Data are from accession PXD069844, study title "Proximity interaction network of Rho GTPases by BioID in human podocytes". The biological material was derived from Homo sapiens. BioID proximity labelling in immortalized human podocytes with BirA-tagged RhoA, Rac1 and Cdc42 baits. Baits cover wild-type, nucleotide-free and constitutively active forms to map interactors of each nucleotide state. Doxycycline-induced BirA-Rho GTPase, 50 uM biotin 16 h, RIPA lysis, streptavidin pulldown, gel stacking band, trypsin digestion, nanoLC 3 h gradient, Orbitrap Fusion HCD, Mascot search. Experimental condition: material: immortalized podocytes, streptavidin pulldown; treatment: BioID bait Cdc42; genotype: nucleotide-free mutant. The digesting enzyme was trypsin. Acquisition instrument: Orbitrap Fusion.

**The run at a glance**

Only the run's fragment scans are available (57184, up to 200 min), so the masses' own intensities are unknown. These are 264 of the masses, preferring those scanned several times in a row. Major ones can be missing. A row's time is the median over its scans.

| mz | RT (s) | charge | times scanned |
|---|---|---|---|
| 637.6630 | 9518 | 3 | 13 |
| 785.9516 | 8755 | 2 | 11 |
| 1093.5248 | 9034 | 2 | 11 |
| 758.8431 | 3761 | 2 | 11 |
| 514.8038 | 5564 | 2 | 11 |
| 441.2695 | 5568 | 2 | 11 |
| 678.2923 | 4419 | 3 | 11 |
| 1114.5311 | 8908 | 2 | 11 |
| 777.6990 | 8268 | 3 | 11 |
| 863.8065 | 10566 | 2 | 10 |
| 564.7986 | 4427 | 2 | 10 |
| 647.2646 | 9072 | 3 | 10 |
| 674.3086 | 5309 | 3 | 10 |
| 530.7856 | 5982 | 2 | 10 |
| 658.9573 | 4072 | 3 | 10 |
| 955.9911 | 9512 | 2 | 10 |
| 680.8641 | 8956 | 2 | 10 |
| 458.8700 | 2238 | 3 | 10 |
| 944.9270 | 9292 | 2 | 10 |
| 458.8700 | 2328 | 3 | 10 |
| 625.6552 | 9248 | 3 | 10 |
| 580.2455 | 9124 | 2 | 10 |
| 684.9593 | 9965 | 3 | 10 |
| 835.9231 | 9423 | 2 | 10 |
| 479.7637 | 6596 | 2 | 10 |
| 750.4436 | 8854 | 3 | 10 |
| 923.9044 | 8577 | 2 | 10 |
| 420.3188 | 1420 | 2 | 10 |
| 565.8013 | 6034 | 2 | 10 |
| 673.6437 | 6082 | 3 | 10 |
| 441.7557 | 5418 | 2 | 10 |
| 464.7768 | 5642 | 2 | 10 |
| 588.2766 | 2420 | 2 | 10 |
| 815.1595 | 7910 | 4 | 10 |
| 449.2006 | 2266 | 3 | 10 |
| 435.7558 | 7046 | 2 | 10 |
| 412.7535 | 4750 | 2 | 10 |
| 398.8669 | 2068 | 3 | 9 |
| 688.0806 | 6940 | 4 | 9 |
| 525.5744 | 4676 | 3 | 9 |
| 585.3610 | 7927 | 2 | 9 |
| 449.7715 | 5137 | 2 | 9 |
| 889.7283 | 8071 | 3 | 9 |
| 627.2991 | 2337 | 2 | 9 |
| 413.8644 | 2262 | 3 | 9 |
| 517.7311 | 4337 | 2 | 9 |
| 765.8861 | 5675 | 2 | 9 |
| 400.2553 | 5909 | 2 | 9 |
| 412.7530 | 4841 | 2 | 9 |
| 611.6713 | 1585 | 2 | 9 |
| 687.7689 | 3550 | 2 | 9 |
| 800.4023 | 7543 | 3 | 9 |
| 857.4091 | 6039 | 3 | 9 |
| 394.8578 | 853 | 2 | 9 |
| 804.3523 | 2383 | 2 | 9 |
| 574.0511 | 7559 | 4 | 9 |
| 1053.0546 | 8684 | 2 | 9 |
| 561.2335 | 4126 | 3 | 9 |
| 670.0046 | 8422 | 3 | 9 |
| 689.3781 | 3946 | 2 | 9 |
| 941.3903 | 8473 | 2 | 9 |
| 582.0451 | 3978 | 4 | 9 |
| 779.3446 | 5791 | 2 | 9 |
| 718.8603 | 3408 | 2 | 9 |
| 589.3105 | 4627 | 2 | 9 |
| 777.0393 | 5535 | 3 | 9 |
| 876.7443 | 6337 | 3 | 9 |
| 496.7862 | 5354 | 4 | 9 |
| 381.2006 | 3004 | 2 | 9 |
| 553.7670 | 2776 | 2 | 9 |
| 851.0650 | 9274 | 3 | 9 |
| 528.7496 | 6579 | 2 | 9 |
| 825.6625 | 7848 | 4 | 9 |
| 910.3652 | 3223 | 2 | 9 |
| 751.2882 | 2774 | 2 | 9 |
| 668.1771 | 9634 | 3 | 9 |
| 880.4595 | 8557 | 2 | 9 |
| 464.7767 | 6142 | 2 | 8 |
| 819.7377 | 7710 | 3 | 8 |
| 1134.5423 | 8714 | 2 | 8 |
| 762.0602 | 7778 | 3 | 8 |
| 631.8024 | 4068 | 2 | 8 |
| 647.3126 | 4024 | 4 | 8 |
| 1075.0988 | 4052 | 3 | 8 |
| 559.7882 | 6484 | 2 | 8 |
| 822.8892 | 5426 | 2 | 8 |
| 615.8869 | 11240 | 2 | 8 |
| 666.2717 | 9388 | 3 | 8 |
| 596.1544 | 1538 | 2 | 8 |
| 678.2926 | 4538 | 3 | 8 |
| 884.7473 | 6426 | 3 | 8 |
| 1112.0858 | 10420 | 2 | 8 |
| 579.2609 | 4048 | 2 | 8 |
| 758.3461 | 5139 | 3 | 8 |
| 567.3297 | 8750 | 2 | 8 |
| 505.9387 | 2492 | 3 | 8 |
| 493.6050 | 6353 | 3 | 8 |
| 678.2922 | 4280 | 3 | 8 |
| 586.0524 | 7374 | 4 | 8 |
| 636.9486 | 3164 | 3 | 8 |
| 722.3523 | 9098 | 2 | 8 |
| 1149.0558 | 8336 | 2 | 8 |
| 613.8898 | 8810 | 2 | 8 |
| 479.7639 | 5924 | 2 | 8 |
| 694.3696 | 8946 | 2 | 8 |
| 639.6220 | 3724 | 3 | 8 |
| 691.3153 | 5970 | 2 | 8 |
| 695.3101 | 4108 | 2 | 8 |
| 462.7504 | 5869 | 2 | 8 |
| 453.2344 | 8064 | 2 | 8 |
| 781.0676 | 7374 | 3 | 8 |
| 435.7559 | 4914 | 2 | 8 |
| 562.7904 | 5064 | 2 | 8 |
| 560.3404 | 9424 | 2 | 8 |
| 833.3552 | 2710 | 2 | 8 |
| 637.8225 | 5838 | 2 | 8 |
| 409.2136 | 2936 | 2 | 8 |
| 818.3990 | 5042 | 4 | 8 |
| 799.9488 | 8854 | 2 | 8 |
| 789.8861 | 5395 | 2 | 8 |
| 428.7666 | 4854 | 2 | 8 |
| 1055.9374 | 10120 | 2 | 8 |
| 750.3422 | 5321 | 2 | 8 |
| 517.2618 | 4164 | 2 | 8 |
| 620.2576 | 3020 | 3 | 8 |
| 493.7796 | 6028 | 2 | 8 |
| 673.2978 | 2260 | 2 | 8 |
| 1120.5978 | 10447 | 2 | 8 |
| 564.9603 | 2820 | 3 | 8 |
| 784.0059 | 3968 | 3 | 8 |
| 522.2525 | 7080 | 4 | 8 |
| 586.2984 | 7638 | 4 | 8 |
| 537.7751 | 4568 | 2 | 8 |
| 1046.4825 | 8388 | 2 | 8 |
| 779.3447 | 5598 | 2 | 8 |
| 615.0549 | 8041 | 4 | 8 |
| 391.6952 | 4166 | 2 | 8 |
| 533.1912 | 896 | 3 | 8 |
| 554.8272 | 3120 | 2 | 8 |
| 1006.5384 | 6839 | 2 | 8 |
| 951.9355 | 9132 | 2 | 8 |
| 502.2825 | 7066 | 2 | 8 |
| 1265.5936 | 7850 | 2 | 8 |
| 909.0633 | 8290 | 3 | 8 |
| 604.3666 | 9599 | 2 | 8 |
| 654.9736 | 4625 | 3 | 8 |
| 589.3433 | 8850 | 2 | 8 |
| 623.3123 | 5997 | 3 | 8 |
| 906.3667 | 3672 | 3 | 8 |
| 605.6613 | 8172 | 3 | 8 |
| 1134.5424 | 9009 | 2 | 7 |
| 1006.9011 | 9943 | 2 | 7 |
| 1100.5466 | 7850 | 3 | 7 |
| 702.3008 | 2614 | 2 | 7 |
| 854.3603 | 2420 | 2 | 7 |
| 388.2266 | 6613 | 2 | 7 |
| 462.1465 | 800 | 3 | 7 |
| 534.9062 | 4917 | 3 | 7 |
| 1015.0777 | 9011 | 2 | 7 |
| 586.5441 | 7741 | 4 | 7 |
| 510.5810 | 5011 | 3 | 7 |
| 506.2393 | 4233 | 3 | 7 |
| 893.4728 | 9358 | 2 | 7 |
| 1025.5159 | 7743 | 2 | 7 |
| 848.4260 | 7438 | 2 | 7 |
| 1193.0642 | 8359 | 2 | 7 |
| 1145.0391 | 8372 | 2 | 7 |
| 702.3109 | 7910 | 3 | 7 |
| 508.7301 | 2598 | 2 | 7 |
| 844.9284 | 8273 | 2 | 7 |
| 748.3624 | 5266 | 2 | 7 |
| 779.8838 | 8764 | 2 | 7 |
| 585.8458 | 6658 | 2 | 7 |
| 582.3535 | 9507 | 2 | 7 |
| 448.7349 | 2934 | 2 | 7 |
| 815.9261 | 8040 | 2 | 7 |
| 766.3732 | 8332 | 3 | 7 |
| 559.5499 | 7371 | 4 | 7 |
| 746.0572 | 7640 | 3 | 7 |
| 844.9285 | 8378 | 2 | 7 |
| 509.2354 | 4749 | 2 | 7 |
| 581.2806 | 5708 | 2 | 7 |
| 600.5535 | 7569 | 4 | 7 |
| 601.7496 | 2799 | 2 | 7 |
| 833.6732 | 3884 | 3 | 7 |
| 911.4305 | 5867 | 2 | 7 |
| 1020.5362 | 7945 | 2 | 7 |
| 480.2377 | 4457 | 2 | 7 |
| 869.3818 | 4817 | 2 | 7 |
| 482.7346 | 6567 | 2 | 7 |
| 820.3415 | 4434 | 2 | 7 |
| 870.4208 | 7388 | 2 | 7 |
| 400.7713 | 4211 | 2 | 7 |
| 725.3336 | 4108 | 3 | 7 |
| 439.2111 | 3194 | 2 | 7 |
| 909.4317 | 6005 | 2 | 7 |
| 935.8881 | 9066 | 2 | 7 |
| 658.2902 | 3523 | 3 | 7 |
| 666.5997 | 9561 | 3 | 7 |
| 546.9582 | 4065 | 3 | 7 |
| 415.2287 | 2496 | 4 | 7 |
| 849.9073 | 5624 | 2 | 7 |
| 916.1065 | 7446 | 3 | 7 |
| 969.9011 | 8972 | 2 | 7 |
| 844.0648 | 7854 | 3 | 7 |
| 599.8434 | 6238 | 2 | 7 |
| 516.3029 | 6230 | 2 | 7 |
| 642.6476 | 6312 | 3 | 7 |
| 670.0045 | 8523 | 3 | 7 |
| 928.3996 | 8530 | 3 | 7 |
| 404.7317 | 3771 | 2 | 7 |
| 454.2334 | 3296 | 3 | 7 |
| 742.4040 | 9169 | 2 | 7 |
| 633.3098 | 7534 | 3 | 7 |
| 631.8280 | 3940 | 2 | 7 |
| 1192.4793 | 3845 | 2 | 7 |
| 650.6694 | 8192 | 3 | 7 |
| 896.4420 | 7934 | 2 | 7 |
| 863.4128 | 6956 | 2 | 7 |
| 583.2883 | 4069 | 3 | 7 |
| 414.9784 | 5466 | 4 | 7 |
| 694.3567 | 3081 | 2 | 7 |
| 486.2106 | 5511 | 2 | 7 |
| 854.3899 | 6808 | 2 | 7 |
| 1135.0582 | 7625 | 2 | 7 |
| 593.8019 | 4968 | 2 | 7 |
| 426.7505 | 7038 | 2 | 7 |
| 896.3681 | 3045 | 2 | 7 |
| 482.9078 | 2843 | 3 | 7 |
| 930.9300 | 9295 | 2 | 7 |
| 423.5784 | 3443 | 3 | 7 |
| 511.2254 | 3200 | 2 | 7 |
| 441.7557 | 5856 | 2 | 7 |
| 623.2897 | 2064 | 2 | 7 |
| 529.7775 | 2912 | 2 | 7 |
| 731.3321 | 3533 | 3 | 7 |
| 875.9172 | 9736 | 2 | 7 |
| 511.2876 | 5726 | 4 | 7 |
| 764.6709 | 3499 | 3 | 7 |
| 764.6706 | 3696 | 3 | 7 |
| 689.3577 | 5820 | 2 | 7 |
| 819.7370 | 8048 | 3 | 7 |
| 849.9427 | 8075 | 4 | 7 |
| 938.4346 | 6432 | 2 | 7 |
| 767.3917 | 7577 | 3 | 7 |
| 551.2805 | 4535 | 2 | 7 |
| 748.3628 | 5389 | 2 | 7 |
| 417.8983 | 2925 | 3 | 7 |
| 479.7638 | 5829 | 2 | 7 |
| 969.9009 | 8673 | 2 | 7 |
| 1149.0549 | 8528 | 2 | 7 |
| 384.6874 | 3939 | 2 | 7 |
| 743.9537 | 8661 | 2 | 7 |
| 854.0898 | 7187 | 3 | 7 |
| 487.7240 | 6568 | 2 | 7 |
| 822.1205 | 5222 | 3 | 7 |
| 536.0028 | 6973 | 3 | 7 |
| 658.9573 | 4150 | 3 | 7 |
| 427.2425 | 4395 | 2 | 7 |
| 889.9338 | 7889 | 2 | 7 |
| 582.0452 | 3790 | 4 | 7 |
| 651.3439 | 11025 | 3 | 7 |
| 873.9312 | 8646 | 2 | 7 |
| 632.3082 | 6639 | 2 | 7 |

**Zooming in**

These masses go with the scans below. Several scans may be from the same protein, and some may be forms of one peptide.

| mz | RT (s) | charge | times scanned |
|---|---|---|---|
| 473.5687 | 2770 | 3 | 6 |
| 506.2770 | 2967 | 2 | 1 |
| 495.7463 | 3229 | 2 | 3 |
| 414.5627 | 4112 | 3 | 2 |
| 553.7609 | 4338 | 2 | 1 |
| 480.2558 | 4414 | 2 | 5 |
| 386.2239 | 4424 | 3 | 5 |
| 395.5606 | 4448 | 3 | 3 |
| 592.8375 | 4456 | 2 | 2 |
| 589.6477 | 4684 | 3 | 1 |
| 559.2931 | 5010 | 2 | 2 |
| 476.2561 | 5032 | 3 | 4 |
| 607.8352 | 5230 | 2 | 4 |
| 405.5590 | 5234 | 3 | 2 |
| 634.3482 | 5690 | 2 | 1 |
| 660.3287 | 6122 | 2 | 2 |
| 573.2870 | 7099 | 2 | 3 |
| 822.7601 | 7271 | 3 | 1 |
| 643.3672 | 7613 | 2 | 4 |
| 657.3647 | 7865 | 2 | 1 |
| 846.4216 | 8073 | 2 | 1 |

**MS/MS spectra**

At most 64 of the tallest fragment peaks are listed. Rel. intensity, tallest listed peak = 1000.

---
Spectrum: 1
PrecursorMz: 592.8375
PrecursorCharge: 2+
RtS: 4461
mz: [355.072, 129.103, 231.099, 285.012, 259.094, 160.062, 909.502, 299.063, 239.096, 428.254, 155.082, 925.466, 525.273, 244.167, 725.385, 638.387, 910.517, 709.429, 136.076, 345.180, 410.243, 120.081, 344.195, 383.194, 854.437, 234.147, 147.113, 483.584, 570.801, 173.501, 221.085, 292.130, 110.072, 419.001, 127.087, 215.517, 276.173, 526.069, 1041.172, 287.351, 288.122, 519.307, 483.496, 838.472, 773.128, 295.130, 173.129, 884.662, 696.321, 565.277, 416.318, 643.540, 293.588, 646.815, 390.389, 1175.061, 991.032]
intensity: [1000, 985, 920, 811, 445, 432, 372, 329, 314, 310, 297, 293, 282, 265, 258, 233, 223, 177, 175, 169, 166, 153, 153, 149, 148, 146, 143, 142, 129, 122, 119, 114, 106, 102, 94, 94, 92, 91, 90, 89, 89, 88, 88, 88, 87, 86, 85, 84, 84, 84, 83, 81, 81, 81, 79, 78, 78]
Proposed peptide: FKAEAPLPSPK (99%)
From: Neuroblast differentiation-associated protein AHNAK (AHNAK, Q09666)
Matched peaks: 129.103 y1-H2O, 909.502 y9, 428.254 y4, 244.167 y2, 638.387 y6, 709.429 y7, 410.243 y4-H2O, 120.081 immonium F, 147.113 y1, 276.173 b2, 519.307 y10²⁺, 838.472 y8

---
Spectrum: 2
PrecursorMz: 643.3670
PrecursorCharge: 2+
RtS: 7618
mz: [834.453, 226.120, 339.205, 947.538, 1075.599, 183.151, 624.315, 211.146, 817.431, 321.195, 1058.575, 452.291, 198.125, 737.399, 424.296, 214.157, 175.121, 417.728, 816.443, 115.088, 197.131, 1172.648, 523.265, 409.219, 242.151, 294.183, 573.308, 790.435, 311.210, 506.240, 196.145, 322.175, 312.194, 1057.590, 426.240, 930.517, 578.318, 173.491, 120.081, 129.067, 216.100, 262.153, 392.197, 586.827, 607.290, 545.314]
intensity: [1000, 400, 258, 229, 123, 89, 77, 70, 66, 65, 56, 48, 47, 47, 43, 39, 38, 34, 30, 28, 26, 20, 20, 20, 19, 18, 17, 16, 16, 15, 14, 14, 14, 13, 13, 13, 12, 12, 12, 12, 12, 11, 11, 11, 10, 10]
Proposed peptide: LPQLPITNFSR (99%)
From: Filamin-A (FLNA, P21333)
Matched peaks: 834.453 y7, 226.120 internal PQ, 339.205 b3, 947.538 y8, 1075.599 y9, 183.151 a2, 624.315 y5, 211.146 b2, 817.431 y7-NH3, 321.195 b3-H2O, 1058.575 y9-NH3, 452.291 b4, 198.125 internal PQ-CO, 737.399 y6, 424.296 a4, 214.157 internal QL-CO, 175.121 y1, 417.728 y7²⁺, 816.443 y7-H2O, 1172.648 y10, 523.265 y4, 409.219 y3, 242.151 internal QL, 294.183 internal PIT-H2O, 573.308 internal PITNF, 311.210 a3, 506.240 y4-NH3, 322.175 b3-NH3, 312.194 internal PIT, 1057.590 y9-H2O, 426.240 internal PITN, 930.517 y8-NH3, 578.318 y10-NH3²⁺, 120.081 immonium F, 216.100 internal TN, 262.153 y2, 392.197 y3-NH3, 586.827 y10²⁺, 607.290 y5-NH3

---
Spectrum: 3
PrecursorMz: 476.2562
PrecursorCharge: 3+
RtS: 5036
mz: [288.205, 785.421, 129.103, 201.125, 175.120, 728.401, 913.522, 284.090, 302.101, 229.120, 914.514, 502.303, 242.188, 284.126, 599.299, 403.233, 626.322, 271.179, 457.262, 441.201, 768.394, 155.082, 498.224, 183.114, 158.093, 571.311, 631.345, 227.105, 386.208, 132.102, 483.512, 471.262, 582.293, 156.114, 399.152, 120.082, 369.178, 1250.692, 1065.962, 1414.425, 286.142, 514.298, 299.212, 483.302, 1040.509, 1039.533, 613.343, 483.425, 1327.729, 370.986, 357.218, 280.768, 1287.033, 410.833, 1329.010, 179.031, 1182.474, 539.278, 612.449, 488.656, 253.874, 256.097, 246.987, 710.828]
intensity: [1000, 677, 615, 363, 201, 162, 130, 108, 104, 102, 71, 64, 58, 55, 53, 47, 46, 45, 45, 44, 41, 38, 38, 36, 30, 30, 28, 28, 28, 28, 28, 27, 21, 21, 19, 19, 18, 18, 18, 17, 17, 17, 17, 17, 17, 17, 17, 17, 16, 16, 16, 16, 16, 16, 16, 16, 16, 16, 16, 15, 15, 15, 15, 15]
Proposed peptide: VEGDLKGPEVDIR (99%)
From: Neuroblast differentiation-associated protein AHNAK (AHNAK, Q09666)
Matched peaks: 288.205 y2, 785.421 y7, 201.125 a2, 175.120 y1, 728.401 y6, 913.522 y8, 284.090 internal EGD-H2O, 302.101 internal EGD, 229.120 b2, 502.303 y4, 242.188 internal LK, 284.126 internal GPE, 403.233 y3, 271.179 y2-NH3, 457.262 y8²⁺, 441.201 internal PEVD, 768.394 y7-NH3, 155.082 internal GP, 158.093 y1-NH3, 631.345 y5, 227.105 internal PE, 386.208 y3-NH3, 286.142 b3, 299.212 internal LKG, 357.218 internal DLK

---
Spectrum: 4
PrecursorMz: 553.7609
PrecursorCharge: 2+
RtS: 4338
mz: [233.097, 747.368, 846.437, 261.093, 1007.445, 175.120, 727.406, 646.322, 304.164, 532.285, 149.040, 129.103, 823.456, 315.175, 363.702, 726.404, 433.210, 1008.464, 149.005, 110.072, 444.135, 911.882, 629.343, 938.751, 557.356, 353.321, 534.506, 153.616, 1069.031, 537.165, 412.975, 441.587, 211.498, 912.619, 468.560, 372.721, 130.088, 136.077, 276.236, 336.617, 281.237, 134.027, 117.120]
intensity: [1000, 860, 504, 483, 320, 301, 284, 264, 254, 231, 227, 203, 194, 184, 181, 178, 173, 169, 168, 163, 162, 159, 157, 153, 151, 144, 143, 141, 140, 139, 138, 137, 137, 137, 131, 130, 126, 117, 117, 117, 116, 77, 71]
Proposed peptide: VC(+58.01)VTNVEER (99%)
From: Rho GTPase-activating protein 29 (ARHGAP29, Q52LW3)
Matched peaks: 233.097 a2, 747.368 y6, 846.437 y7, 261.093 b2, 1007.445 y8, 175.120 y1, 646.322 y5, 304.164 y2, 433.210 y3

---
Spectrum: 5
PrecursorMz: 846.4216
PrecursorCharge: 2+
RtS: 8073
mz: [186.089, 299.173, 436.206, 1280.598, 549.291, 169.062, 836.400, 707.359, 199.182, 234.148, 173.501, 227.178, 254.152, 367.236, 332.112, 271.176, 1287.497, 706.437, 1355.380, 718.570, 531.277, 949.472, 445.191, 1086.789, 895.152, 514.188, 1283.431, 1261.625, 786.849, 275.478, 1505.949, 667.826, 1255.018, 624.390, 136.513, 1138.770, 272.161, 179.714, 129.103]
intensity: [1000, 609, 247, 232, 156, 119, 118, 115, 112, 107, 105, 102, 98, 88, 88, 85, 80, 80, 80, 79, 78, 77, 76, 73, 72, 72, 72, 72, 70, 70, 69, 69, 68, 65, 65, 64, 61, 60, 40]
Proposed peptide: ANLISEDIESAISDSK (99%)
From: Epidermal growth factor receptor kinase substrate 8 (EPS8, Q12929)
Matched peaks: 186.089 b2, 299.173 b3, 436.206 y4, 1280.598 y12, 549.291 y5, 169.062 b2-NH3, 836.400 y8, 707.359 y7, 199.182 internal LI-CO, 234.148 y2, 227.178 internal LI, 254.152 internal SAI-H2O, 332.112 internal SED, 271.176 a3, 531.277 y5-H2O, 272.161 internal SAI, 129.103 y1-H2O

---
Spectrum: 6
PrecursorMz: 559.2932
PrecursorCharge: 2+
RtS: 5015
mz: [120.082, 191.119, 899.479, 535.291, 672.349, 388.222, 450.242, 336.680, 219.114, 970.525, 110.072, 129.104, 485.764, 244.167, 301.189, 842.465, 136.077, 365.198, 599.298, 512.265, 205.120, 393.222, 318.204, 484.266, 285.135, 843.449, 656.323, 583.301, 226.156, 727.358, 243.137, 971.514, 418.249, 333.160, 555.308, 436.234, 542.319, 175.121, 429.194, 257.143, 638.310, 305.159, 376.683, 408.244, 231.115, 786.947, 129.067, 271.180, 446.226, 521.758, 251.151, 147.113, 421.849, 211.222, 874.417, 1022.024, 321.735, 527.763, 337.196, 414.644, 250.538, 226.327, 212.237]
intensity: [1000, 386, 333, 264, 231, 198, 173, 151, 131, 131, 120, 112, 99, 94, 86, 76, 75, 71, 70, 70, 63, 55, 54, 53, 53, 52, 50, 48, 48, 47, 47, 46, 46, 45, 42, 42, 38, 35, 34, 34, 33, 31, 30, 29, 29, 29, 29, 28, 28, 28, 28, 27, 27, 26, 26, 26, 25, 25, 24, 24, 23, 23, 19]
Proposed peptide: FAGGLHFSGPK (99%)
From: Neuroblast differentiation-associated protein AHNAK (AHNAK, Q09666)
Matched peaks: 120.082 immonium F, 191.119 a2, 899.479 y9, 535.291 y5, 672.349 y6, 388.222 y4, 450.242 y9²⁺, 336.680 y6²⁺, 219.114 b2, 970.525 y10, 110.072 immonium H, 129.104 y1-H2O, 485.764 y10²⁺, 244.167 y2, 301.189 y3, 842.465 y8, 365.198 internal GGLH, 393.222 y7²⁺, 285.135 internal HF, 583.301 b6, 226.156 y2-H2O, 333.160 b4, 555.308 a6, 429.194 internal HFSG, 257.143 internal HF-CO, 129.067 internal AG, 251.151 internal LH, 147.113 y1, 874.417 b9

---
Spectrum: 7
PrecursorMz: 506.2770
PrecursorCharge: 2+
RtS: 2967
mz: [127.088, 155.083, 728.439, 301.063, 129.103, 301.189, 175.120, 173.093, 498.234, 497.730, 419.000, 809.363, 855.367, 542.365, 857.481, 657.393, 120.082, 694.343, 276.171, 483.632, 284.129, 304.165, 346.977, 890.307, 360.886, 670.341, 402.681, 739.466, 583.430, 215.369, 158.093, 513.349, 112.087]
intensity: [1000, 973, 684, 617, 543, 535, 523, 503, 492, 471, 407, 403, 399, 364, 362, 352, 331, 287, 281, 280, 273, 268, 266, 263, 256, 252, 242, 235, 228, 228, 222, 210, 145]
Proposed peptide: GPEADIKGPK (99%)
From: Neuroblast differentiation-associated protein AHNAK (AHNAK, Q09666)
Matched peaks: 127.088 a2, 155.083 b2, 728.439 y7, 129.103 y1-H2O, 301.189 y3, 542.365 y5, 857.481 y8, 657.393 y6, 694.343 b7-NH3, 284.129 b3

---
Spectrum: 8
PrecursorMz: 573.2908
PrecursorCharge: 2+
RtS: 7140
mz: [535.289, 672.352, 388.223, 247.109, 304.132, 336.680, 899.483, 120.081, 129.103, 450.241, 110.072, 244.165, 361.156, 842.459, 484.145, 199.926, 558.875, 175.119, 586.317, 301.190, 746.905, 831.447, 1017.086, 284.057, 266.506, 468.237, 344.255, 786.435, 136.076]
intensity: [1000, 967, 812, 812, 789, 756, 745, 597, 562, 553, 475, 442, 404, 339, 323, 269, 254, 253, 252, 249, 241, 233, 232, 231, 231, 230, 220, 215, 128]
Compared with scan 6, this peptide measures about 28.00 Da heavier. Recurring here: that scan's y3, y4, y5, y6, y6²⁺, y8, y9 and y9²⁺. Shifted by that mass: that scan's b2 to 247.109, b4 to 361.156.
Proposed peptide: (+27.99)-FAGGLHFSGPK (90%)
From: Neuroblast differentiation-associated protein AHNAK (AHNAK, Q09666)
Matched peaks: 535.289 y5, 672.352 y6, 388.223 y4, 247.109 b2, 304.132 b3, 336.680 y6²⁺, 899.483 y9, 120.081 immonium F, 129.103 y1-H2O, 450.241 y9²⁺, 110.072 immonium H, 244.165 y2, 361.156 b4, 842.459 y8, 301.190 y3

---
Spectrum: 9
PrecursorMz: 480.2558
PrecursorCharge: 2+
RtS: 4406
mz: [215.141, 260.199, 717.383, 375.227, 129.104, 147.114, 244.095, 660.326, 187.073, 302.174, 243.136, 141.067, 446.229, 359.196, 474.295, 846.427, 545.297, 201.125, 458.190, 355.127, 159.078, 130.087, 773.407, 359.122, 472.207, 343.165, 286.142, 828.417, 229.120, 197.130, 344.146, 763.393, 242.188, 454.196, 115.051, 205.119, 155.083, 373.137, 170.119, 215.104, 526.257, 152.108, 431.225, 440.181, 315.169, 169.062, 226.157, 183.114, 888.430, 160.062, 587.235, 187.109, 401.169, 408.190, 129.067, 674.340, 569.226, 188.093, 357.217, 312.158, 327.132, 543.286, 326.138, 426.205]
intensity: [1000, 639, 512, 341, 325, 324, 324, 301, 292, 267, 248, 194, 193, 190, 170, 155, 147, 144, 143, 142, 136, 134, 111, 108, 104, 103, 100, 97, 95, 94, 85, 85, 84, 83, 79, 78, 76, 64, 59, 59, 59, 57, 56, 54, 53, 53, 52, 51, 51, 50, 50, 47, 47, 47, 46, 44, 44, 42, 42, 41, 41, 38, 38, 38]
Proposed peptide: LEGGEVDLK (99%)
From: Neuroblast differentiation-associated protein AHNAK (AHNAK, Q09666)
Matched peaks: 215.141 a2, 260.199 y2, 717.383 y7, 375.227 y3, 129.104 y1-H2O, 147.114 y1, 244.095 internal EGG, 187.073 internal EG, 302.174 y5²⁺, 243.136 b2, 359.196 y7²⁺, 474.295 y4, 846.427 y8, 201.125 internal EV-CO, 159.078 internal EG-CO, 130.087 y1-NH3, 343.165 internal GGEV, 286.142 internal GEV, 828.417 y8-H2O, 229.120 internal EV, 344.146 internal EVD, 242.188 y2-H2O, 115.051 internal GG, 373.137 internal EGGE, 215.104 internal VD, 169.062 internal EG-H2O, 187.109 internal VD-CO, 401.169 internal GEVD, 357.217 y3-H2O, 326.138 internal EVD-H2O

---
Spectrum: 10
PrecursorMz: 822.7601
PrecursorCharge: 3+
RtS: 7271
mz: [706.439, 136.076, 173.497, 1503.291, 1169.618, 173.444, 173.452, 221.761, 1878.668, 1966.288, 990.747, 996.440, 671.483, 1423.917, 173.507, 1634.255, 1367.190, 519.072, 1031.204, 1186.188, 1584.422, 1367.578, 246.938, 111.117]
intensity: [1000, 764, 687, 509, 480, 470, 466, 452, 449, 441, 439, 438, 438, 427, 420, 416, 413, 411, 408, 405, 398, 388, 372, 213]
Proposed peptide: no reliable match

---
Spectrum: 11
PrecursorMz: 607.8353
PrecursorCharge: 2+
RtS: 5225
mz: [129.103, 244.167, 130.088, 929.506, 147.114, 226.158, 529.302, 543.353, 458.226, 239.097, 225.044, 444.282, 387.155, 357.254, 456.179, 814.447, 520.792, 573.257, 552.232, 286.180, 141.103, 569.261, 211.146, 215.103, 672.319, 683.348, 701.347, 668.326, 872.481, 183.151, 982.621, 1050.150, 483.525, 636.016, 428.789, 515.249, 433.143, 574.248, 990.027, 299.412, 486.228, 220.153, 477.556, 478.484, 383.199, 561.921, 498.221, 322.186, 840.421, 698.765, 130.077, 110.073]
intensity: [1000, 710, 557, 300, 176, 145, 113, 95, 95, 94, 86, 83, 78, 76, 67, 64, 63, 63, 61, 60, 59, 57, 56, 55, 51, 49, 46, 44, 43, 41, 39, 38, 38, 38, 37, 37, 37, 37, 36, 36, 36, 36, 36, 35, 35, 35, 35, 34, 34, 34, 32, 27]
Proposed peptide: VK(+58.01)GDVDVSLPK (60%) / anything else (40%)
From: Neuroblast differentiation-associated protein AHNAK (AHNAK, Q09666), if the peptide is right
Matched peaks: 129.103 y1-H2O, 244.167 y2, 130.088 y1-NH3, 929.506 y9, 147.114 y1, 226.158 y2-H2O, 543.353 y5, 458.226 b4, 444.282 y4, 387.155 internal GDVD, 357.254 y3, 286.180 b2, 211.146 internal LP, 215.103 internal DV, 672.319 b6, 872.481 y8, 183.151 internal LP-CO, 840.421 b8-H2O

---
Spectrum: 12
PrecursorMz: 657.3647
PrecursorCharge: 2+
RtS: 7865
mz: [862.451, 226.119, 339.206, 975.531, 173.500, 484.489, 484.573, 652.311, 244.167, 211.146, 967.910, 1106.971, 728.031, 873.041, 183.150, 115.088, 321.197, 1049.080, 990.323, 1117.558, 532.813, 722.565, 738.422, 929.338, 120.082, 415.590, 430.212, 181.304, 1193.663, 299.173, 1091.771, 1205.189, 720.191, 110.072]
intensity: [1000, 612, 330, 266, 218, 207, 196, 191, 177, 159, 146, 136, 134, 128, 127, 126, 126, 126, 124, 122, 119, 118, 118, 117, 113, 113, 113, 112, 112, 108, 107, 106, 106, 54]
Proposed peptide: LPQLPITNFS(+27.99)R (30%) / LPQLPIT(+27.99)NFSR (10%) / anything else (60%)
The peaks do not settle the modification site.
From: Filamin-A (FLNA, P21333), if the peptide is right
Matched peaks for the first candidate: 862.451 y7, 339.206 b3, 975.531 y8, 652.311 y5, 211.146 b2, 183.150 a2, 321.197 b3-H2O, 120.082 immonium F

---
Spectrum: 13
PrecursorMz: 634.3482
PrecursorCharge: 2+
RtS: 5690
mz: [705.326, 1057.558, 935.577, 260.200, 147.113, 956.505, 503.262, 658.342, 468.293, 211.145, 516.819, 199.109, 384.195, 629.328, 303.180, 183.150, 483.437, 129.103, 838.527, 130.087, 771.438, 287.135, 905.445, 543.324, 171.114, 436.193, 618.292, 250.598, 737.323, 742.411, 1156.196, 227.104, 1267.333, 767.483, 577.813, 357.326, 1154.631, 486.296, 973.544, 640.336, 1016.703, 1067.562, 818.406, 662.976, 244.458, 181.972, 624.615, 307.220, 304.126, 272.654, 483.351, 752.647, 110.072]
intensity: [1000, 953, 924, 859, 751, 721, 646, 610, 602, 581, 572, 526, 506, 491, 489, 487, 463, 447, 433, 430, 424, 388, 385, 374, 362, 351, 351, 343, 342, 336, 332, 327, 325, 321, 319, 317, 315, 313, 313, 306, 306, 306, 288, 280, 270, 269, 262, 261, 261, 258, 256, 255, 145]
Proposed peptide: LPTGQIS(+27.99)GPEIK (90%)
From: Neuroblast differentiation-associated protein AHNAK (AHNAK, Q09666)
Matched peaks: 1057.558 y10, 260.200 y2, 147.113 y1, 956.505 y9, 658.342 y6, 468.293 y4-H2O, 211.145 b2, 183.150 a2, 129.103 y1-H2O, 130.087 y1-NH3, 771.438 y7, 287.135 internal TGQ, 543.324 y5, 577.813 y11²⁺, 1154.631 y11, 486.296 y4, 640.336 y6-H2O

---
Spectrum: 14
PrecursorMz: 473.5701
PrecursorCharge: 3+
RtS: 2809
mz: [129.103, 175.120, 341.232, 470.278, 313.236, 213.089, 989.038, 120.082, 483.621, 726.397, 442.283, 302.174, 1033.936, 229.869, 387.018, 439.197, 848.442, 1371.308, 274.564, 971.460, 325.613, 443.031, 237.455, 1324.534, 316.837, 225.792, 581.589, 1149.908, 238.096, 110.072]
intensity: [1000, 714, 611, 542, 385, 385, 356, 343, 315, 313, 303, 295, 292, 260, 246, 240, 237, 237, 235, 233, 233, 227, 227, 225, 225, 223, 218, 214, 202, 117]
Proposed peptide: not identified

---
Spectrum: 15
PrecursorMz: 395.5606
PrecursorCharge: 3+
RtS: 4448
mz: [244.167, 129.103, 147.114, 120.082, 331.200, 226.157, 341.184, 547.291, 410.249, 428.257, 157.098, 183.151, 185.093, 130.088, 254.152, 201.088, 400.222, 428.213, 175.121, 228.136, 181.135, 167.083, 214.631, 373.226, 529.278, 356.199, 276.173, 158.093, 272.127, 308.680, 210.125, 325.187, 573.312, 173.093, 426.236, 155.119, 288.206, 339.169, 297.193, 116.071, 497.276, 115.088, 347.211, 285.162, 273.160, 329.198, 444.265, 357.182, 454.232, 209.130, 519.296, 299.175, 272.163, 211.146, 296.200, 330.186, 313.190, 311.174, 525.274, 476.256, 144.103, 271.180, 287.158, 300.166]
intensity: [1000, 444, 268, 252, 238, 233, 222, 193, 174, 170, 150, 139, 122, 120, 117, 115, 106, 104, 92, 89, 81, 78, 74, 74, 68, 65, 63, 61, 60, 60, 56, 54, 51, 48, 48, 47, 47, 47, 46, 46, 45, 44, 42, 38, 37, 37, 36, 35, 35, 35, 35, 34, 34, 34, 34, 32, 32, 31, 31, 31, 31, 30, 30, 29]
Same neutral mass as scan 1, at another charge and at about the same time. The peaks in common include that scan's b2, y1, y2 and y4.
Proposed peptide: FKAEAPLPSPK (99%)
From: Neuroblast differentiation-associated protein AHNAK (AHNAK, Q09666)
Matched peaks: 244.167 y2, 129.103 y1-H2O, 147.114 y1, 120.082 immonium F, 331.200 y3, 226.157 y2-H2O, 547.291 b5, 428.257 y4, 157.098 y3-H2O²⁺, 183.151 internal PL-CO, 185.093 internal PS, 130.088 y1-NH3, 201.088 internal AE, 400.222 internal KAEA, 167.083 internal PS-H2O, 214.631 y4²⁺, 529.278 b5-H2O, 276.173 b2, 272.127 internal AEA, 173.093 internal AE-CO, 347.211 b3, 329.198 b3-H2O, 519.296 a5, 211.146 internal PL, 330.186 b3-NH3, 313.190 y3-H2O, 476.256 b4

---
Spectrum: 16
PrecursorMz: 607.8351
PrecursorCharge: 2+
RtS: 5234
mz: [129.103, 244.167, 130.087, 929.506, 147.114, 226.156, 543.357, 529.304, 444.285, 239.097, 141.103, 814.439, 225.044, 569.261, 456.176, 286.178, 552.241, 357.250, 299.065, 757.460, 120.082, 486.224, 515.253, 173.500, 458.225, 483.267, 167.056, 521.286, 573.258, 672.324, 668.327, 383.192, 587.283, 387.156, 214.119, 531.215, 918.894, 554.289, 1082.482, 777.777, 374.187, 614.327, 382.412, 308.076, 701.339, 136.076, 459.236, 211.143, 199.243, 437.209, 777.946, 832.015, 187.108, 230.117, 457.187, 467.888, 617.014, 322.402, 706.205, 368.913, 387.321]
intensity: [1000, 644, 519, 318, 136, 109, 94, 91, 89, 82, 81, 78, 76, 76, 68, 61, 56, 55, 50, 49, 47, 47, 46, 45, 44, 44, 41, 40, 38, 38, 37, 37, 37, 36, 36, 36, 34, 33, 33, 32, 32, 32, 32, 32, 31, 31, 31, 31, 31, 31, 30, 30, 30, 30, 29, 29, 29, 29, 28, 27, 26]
Proposed peptide: VK(+58.01)GDVDVSLPK (65%) / anything else (35%)
From: Neuroblast differentiation-associated protein AHNAK (AHNAK, Q09666), if the peptide is right
Matched peaks: 129.103 y1-H2O, 244.167 y2, 130.087 y1-NH3, 929.506 y9, 147.114 y1, 226.156 y2-H2O, 543.357 y5, 444.285 y4, 286.178 b2, 357.250 y3, 757.460 y7, 458.225 b4, 672.324 b6, 387.156 internal GDVD

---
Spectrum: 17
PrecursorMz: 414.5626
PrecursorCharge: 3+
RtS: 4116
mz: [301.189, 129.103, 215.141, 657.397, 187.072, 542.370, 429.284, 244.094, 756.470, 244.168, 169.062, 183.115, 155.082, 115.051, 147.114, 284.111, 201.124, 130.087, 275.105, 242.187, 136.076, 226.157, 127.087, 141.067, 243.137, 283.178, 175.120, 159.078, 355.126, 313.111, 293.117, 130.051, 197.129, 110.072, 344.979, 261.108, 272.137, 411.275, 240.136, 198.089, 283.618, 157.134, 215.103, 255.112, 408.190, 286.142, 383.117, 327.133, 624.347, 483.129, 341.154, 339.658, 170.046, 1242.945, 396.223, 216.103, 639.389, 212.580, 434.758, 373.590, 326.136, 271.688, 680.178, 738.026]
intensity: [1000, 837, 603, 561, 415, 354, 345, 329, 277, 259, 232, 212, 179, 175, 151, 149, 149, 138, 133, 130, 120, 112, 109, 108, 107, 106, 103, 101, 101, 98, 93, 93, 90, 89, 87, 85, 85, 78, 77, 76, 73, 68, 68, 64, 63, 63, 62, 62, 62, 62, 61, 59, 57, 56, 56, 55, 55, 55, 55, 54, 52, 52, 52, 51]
Against scan 9, the neutral mass is about 282.17 Da heavier. Recurring here: scan 9's b2 and y1. Moved by the same mass: that scan's y2 to 542.370 (y5 here), y3 to 657.397 (y6 here), y4 to 756.470 (y7 here).
Proposed peptide: LEGGEVDLKGPK (99%)
From: Neuroblast differentiation-associated protein AHNAK (AHNAK, Q09666)
Matched peaks: 301.189 y3, 129.103 y1-H2O, 215.141 a2, 657.397 y6, 542.370 y5, 429.284 y4, 244.094 internal EGG, 756.470 y7, 244.168 y2, 147.114 y1, 130.087 y1-NH3, 226.157 y2-H2O, 243.137 b2, 283.178 y3-H2O, 411.275 y4-H2O, 286.142 internal GEV, 639.389 y6-H2O, 271.688 y5²⁺

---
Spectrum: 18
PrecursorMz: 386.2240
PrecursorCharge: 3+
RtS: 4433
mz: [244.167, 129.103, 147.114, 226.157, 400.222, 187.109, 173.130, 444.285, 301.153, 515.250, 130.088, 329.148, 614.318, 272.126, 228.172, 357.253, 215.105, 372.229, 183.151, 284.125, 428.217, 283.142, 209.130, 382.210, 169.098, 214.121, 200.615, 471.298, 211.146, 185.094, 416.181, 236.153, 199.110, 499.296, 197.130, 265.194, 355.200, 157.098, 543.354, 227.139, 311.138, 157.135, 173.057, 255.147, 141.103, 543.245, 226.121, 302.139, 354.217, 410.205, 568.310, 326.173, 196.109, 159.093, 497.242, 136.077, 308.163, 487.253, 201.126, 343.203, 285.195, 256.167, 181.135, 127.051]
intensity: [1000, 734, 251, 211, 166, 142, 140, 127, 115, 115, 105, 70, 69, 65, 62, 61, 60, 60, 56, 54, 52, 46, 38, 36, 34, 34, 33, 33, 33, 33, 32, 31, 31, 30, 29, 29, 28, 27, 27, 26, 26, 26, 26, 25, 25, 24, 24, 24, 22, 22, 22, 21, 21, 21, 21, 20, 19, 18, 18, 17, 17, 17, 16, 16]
Proposed peptide: VKGDVDVSLPK (99%)
From: Neuroblast differentiation-associated protein AHNAK (AHNAK, Q09666)
Matched peaks: 244.167 y2, 129.103 y1-H2O, 147.114 y1, 226.157 y2-H2O, 400.222 b4, 187.109 internal VS, 173.130 internal SL-CO, 444.285 y4, 301.153 internal KGD, 130.088 y1-NH3, 614.318 b6, 272.126 internal GDV, 228.172 b2, 357.253 y3, 215.105 internal DV, 372.229 a4, 284.125 internal DVS-H2O, 382.210 b4-H2O, 169.098 internal VS-H2O, 200.615 b4²⁺, 471.298 a5, 211.146 b2-NH3, 499.296 b5, 543.354 y5, 227.139 y2-NH3, 173.057 internal GD, 302.139 internal DVS, 201.126 internal SL, 285.195 b3

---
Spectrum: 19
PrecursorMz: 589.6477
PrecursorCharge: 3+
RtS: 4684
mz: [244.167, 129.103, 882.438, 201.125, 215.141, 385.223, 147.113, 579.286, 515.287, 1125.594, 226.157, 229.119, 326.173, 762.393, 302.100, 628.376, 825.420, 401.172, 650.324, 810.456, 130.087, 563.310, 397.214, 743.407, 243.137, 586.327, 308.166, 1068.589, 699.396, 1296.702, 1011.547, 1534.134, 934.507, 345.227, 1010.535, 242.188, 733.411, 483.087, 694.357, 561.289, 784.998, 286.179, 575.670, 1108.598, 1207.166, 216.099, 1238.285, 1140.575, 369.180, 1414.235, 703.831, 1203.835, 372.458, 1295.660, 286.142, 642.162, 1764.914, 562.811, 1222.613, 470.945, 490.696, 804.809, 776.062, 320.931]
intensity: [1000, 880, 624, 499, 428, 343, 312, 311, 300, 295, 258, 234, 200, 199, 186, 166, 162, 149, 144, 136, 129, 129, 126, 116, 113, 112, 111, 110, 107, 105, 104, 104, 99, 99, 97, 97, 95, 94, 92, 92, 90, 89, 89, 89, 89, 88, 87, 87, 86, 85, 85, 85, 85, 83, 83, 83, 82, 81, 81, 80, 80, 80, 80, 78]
Against scan 3, the neutral mass is about 340.17 Da heavier. Recurring here: that scan's b2 and b3. Moved by the same mass: that scan's y2 to 628.376 (y5 here), y3 to 743.407 (y6 here), y6 to 1068.589 (y9 here), y7 to 1125.594 (y10 here).
Proposed peptide: VEGDLKGPEVDIRDPK (99%)
From: Neuroblast differentiation-associated protein AHNAK (AHNAK, Q09666)
Matched peaks: 244.167 y2, 129.103 y1-H2O, 201.125 a2, 385.223 internal DIR, 147.113 y1, 1125.594 y10, 226.157 y2-H2O, 229.119 b2, 326.173 internal PEV, 762.393 b14²⁺, 302.100 internal EGD, 628.376 y5, 825.420 y15-H2O²⁺, 401.172 b4, 130.087 y1-NH3, 563.310 y10²⁺, 743.407 y6, 1068.589 y9, 561.289 b11-H2O²⁺, 286.142 b3

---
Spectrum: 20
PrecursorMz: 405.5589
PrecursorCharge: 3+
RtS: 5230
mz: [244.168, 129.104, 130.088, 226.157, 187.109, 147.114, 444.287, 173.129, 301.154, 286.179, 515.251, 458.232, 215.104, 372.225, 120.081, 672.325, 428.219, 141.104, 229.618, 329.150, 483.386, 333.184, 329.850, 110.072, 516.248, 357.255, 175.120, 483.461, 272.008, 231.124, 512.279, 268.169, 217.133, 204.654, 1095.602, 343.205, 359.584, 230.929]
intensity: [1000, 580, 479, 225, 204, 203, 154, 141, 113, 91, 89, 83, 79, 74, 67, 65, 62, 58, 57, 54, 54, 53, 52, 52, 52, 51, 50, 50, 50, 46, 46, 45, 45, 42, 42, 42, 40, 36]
Compared with scan 18, this peptide measures about 58.00 Da heavier. The peaks in common include that scan's y1, y2, y3 and y4. Moved by the same mass, divided by the ion's charge: that scan's b2 to 286.179, b3 to 343.205, b4 to 458.232, b4²⁺ to 229.618, b6 to 672.325.
Proposed peptide: VK(+58.01)GDVDVSLPK (70%) / anything else (30%)
From: Neuroblast differentiation-associated protein AHNAK (AHNAK, Q09666), if the peptide is right
Matched peaks: 244.168 y2, 129.104 y1-H2O, 130.088 y1-NH3, 226.157 y2-H2O, 187.109 internal VS, 147.114 y1, 444.287 y4, 286.179 b2, 458.232 b4, 215.104 internal DV, 672.325 b6, 229.618 b4²⁺, 357.255 y3, 268.169 b2-H2O, 343.205 b3

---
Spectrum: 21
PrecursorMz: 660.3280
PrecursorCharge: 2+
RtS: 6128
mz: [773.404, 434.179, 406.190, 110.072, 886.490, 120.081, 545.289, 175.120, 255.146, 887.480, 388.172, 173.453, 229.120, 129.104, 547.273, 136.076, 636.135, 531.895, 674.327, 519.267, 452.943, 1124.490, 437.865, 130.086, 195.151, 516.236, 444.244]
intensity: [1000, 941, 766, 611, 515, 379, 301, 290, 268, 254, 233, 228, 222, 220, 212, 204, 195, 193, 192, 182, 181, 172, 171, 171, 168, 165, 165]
Proposed peptide: (-17.03)-QNAHIVEWSPR (99%)
From: p21-activated protein kinase-interacting protein 1 (PAK1IP1, Q9NWT1)
Matched peaks: 773.404 y6, 434.179 b4, 406.190 a4, 110.072 immonium H, 886.490 y7, 545.289 y4, 175.120 y1, 255.146 y2-NH3, 229.120 internal VE, 547.273 b5, 674.327 y5, 516.236 b9-NH3²⁺

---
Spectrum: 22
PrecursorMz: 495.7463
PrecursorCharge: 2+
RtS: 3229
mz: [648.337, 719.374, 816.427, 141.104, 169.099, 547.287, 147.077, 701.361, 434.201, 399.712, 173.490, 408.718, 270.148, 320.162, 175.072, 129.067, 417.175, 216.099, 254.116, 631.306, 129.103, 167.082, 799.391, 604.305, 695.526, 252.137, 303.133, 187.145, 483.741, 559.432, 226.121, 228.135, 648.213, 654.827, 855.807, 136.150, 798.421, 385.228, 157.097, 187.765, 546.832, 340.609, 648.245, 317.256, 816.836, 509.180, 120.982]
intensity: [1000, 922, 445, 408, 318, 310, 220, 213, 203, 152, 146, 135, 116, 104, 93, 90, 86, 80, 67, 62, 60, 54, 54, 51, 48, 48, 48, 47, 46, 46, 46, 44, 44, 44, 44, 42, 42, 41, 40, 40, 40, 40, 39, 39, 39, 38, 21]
Proposed peptide: SSPATADK(+58.01)R (65%) / anything else (35%)
From: Protein Shroom3 (SHROOM3, Q8TF72), if the peptide is right
Matched peaks: 648.337 y5, 719.374 y6, 816.427 y7, 141.104 internal PA-CO, 169.099 internal PA, 547.287 y4, 147.077 a2, 701.361 y6-H2O, 399.712 y7-H2O²⁺, 408.718 y7²⁺, 270.148 internal PAT, 175.072 b2, 254.116 b3-H2O, 631.306 y5-NH3, 799.391 y7-NH3, 252.137 internal PAT-H2O, 798.421 y7-H2O

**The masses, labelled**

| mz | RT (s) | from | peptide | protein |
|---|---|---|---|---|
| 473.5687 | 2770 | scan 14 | unassigned | - |
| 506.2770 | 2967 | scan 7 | GPEADIKGPK | AHNAK |
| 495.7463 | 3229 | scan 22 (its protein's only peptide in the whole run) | SSPATADK(+58.01)R (uncertain) | SHROOM3, if the peptide is right (rests on one peptide) |
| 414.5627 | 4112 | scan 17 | LEGGEVDLKGPK | AHNAK |
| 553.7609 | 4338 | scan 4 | VC(+58.01)VTNVEER | ARHGAP29 |
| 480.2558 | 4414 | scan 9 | LEGGEVDLK | AHNAK |
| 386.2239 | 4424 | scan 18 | VKGDVDVSLPK | AHNAK |
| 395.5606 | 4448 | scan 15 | FKAEAPLPSPK | AHNAK |
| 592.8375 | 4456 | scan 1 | FKAEAPLPSPK | AHNAK |
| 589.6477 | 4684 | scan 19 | VEGDLKGPEVDIRDPK | AHNAK |
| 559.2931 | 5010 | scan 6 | FAGGLHFSGPK | AHNAK |
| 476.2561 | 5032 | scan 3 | VEGDLKGPEVDIR | AHNAK |
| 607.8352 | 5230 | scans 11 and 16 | VK(+58.01)GDVDVSLPK (uncertain) | AHNAK, if the peptide is right |
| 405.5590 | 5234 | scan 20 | VK(+58.01)GDVDVSLPK (uncertain) | AHNAK, if the peptide is right |
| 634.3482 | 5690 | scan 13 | LPTGQIS(+27.99)GPEIK | AHNAK |
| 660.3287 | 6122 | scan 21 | (-17.03)-QNAHIVEWSPR | PAK1IP1 |
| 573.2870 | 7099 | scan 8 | (+27.99)-FAGGLHFSGPK | AHNAK |
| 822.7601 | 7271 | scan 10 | unassigned | - |
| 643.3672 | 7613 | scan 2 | LPQLPITNFSR | FLNA |
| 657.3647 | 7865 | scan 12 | LPQLPITNFS(+27.99)R (only a guess) | FLNA, if the peptide is right |
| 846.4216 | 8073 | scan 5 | ANLISEDIESAISDSK | EPS8 |

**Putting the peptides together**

- Scans 1, 3, 6, 7, 8, 9, 13, 15, 17, 18 and 19: 9 peptides of Neuroblast differentiation-associated protein AHNAK (AHNAK, Q09666). These scans cover residues 2131-2141, 2988-3000, 4618-4633, 4752-4761, 4937-4948, 5102-5112, 5513-5524 and 5613-5623 of its 5890 residues. Scans 11, 16 and 20 may belong here too.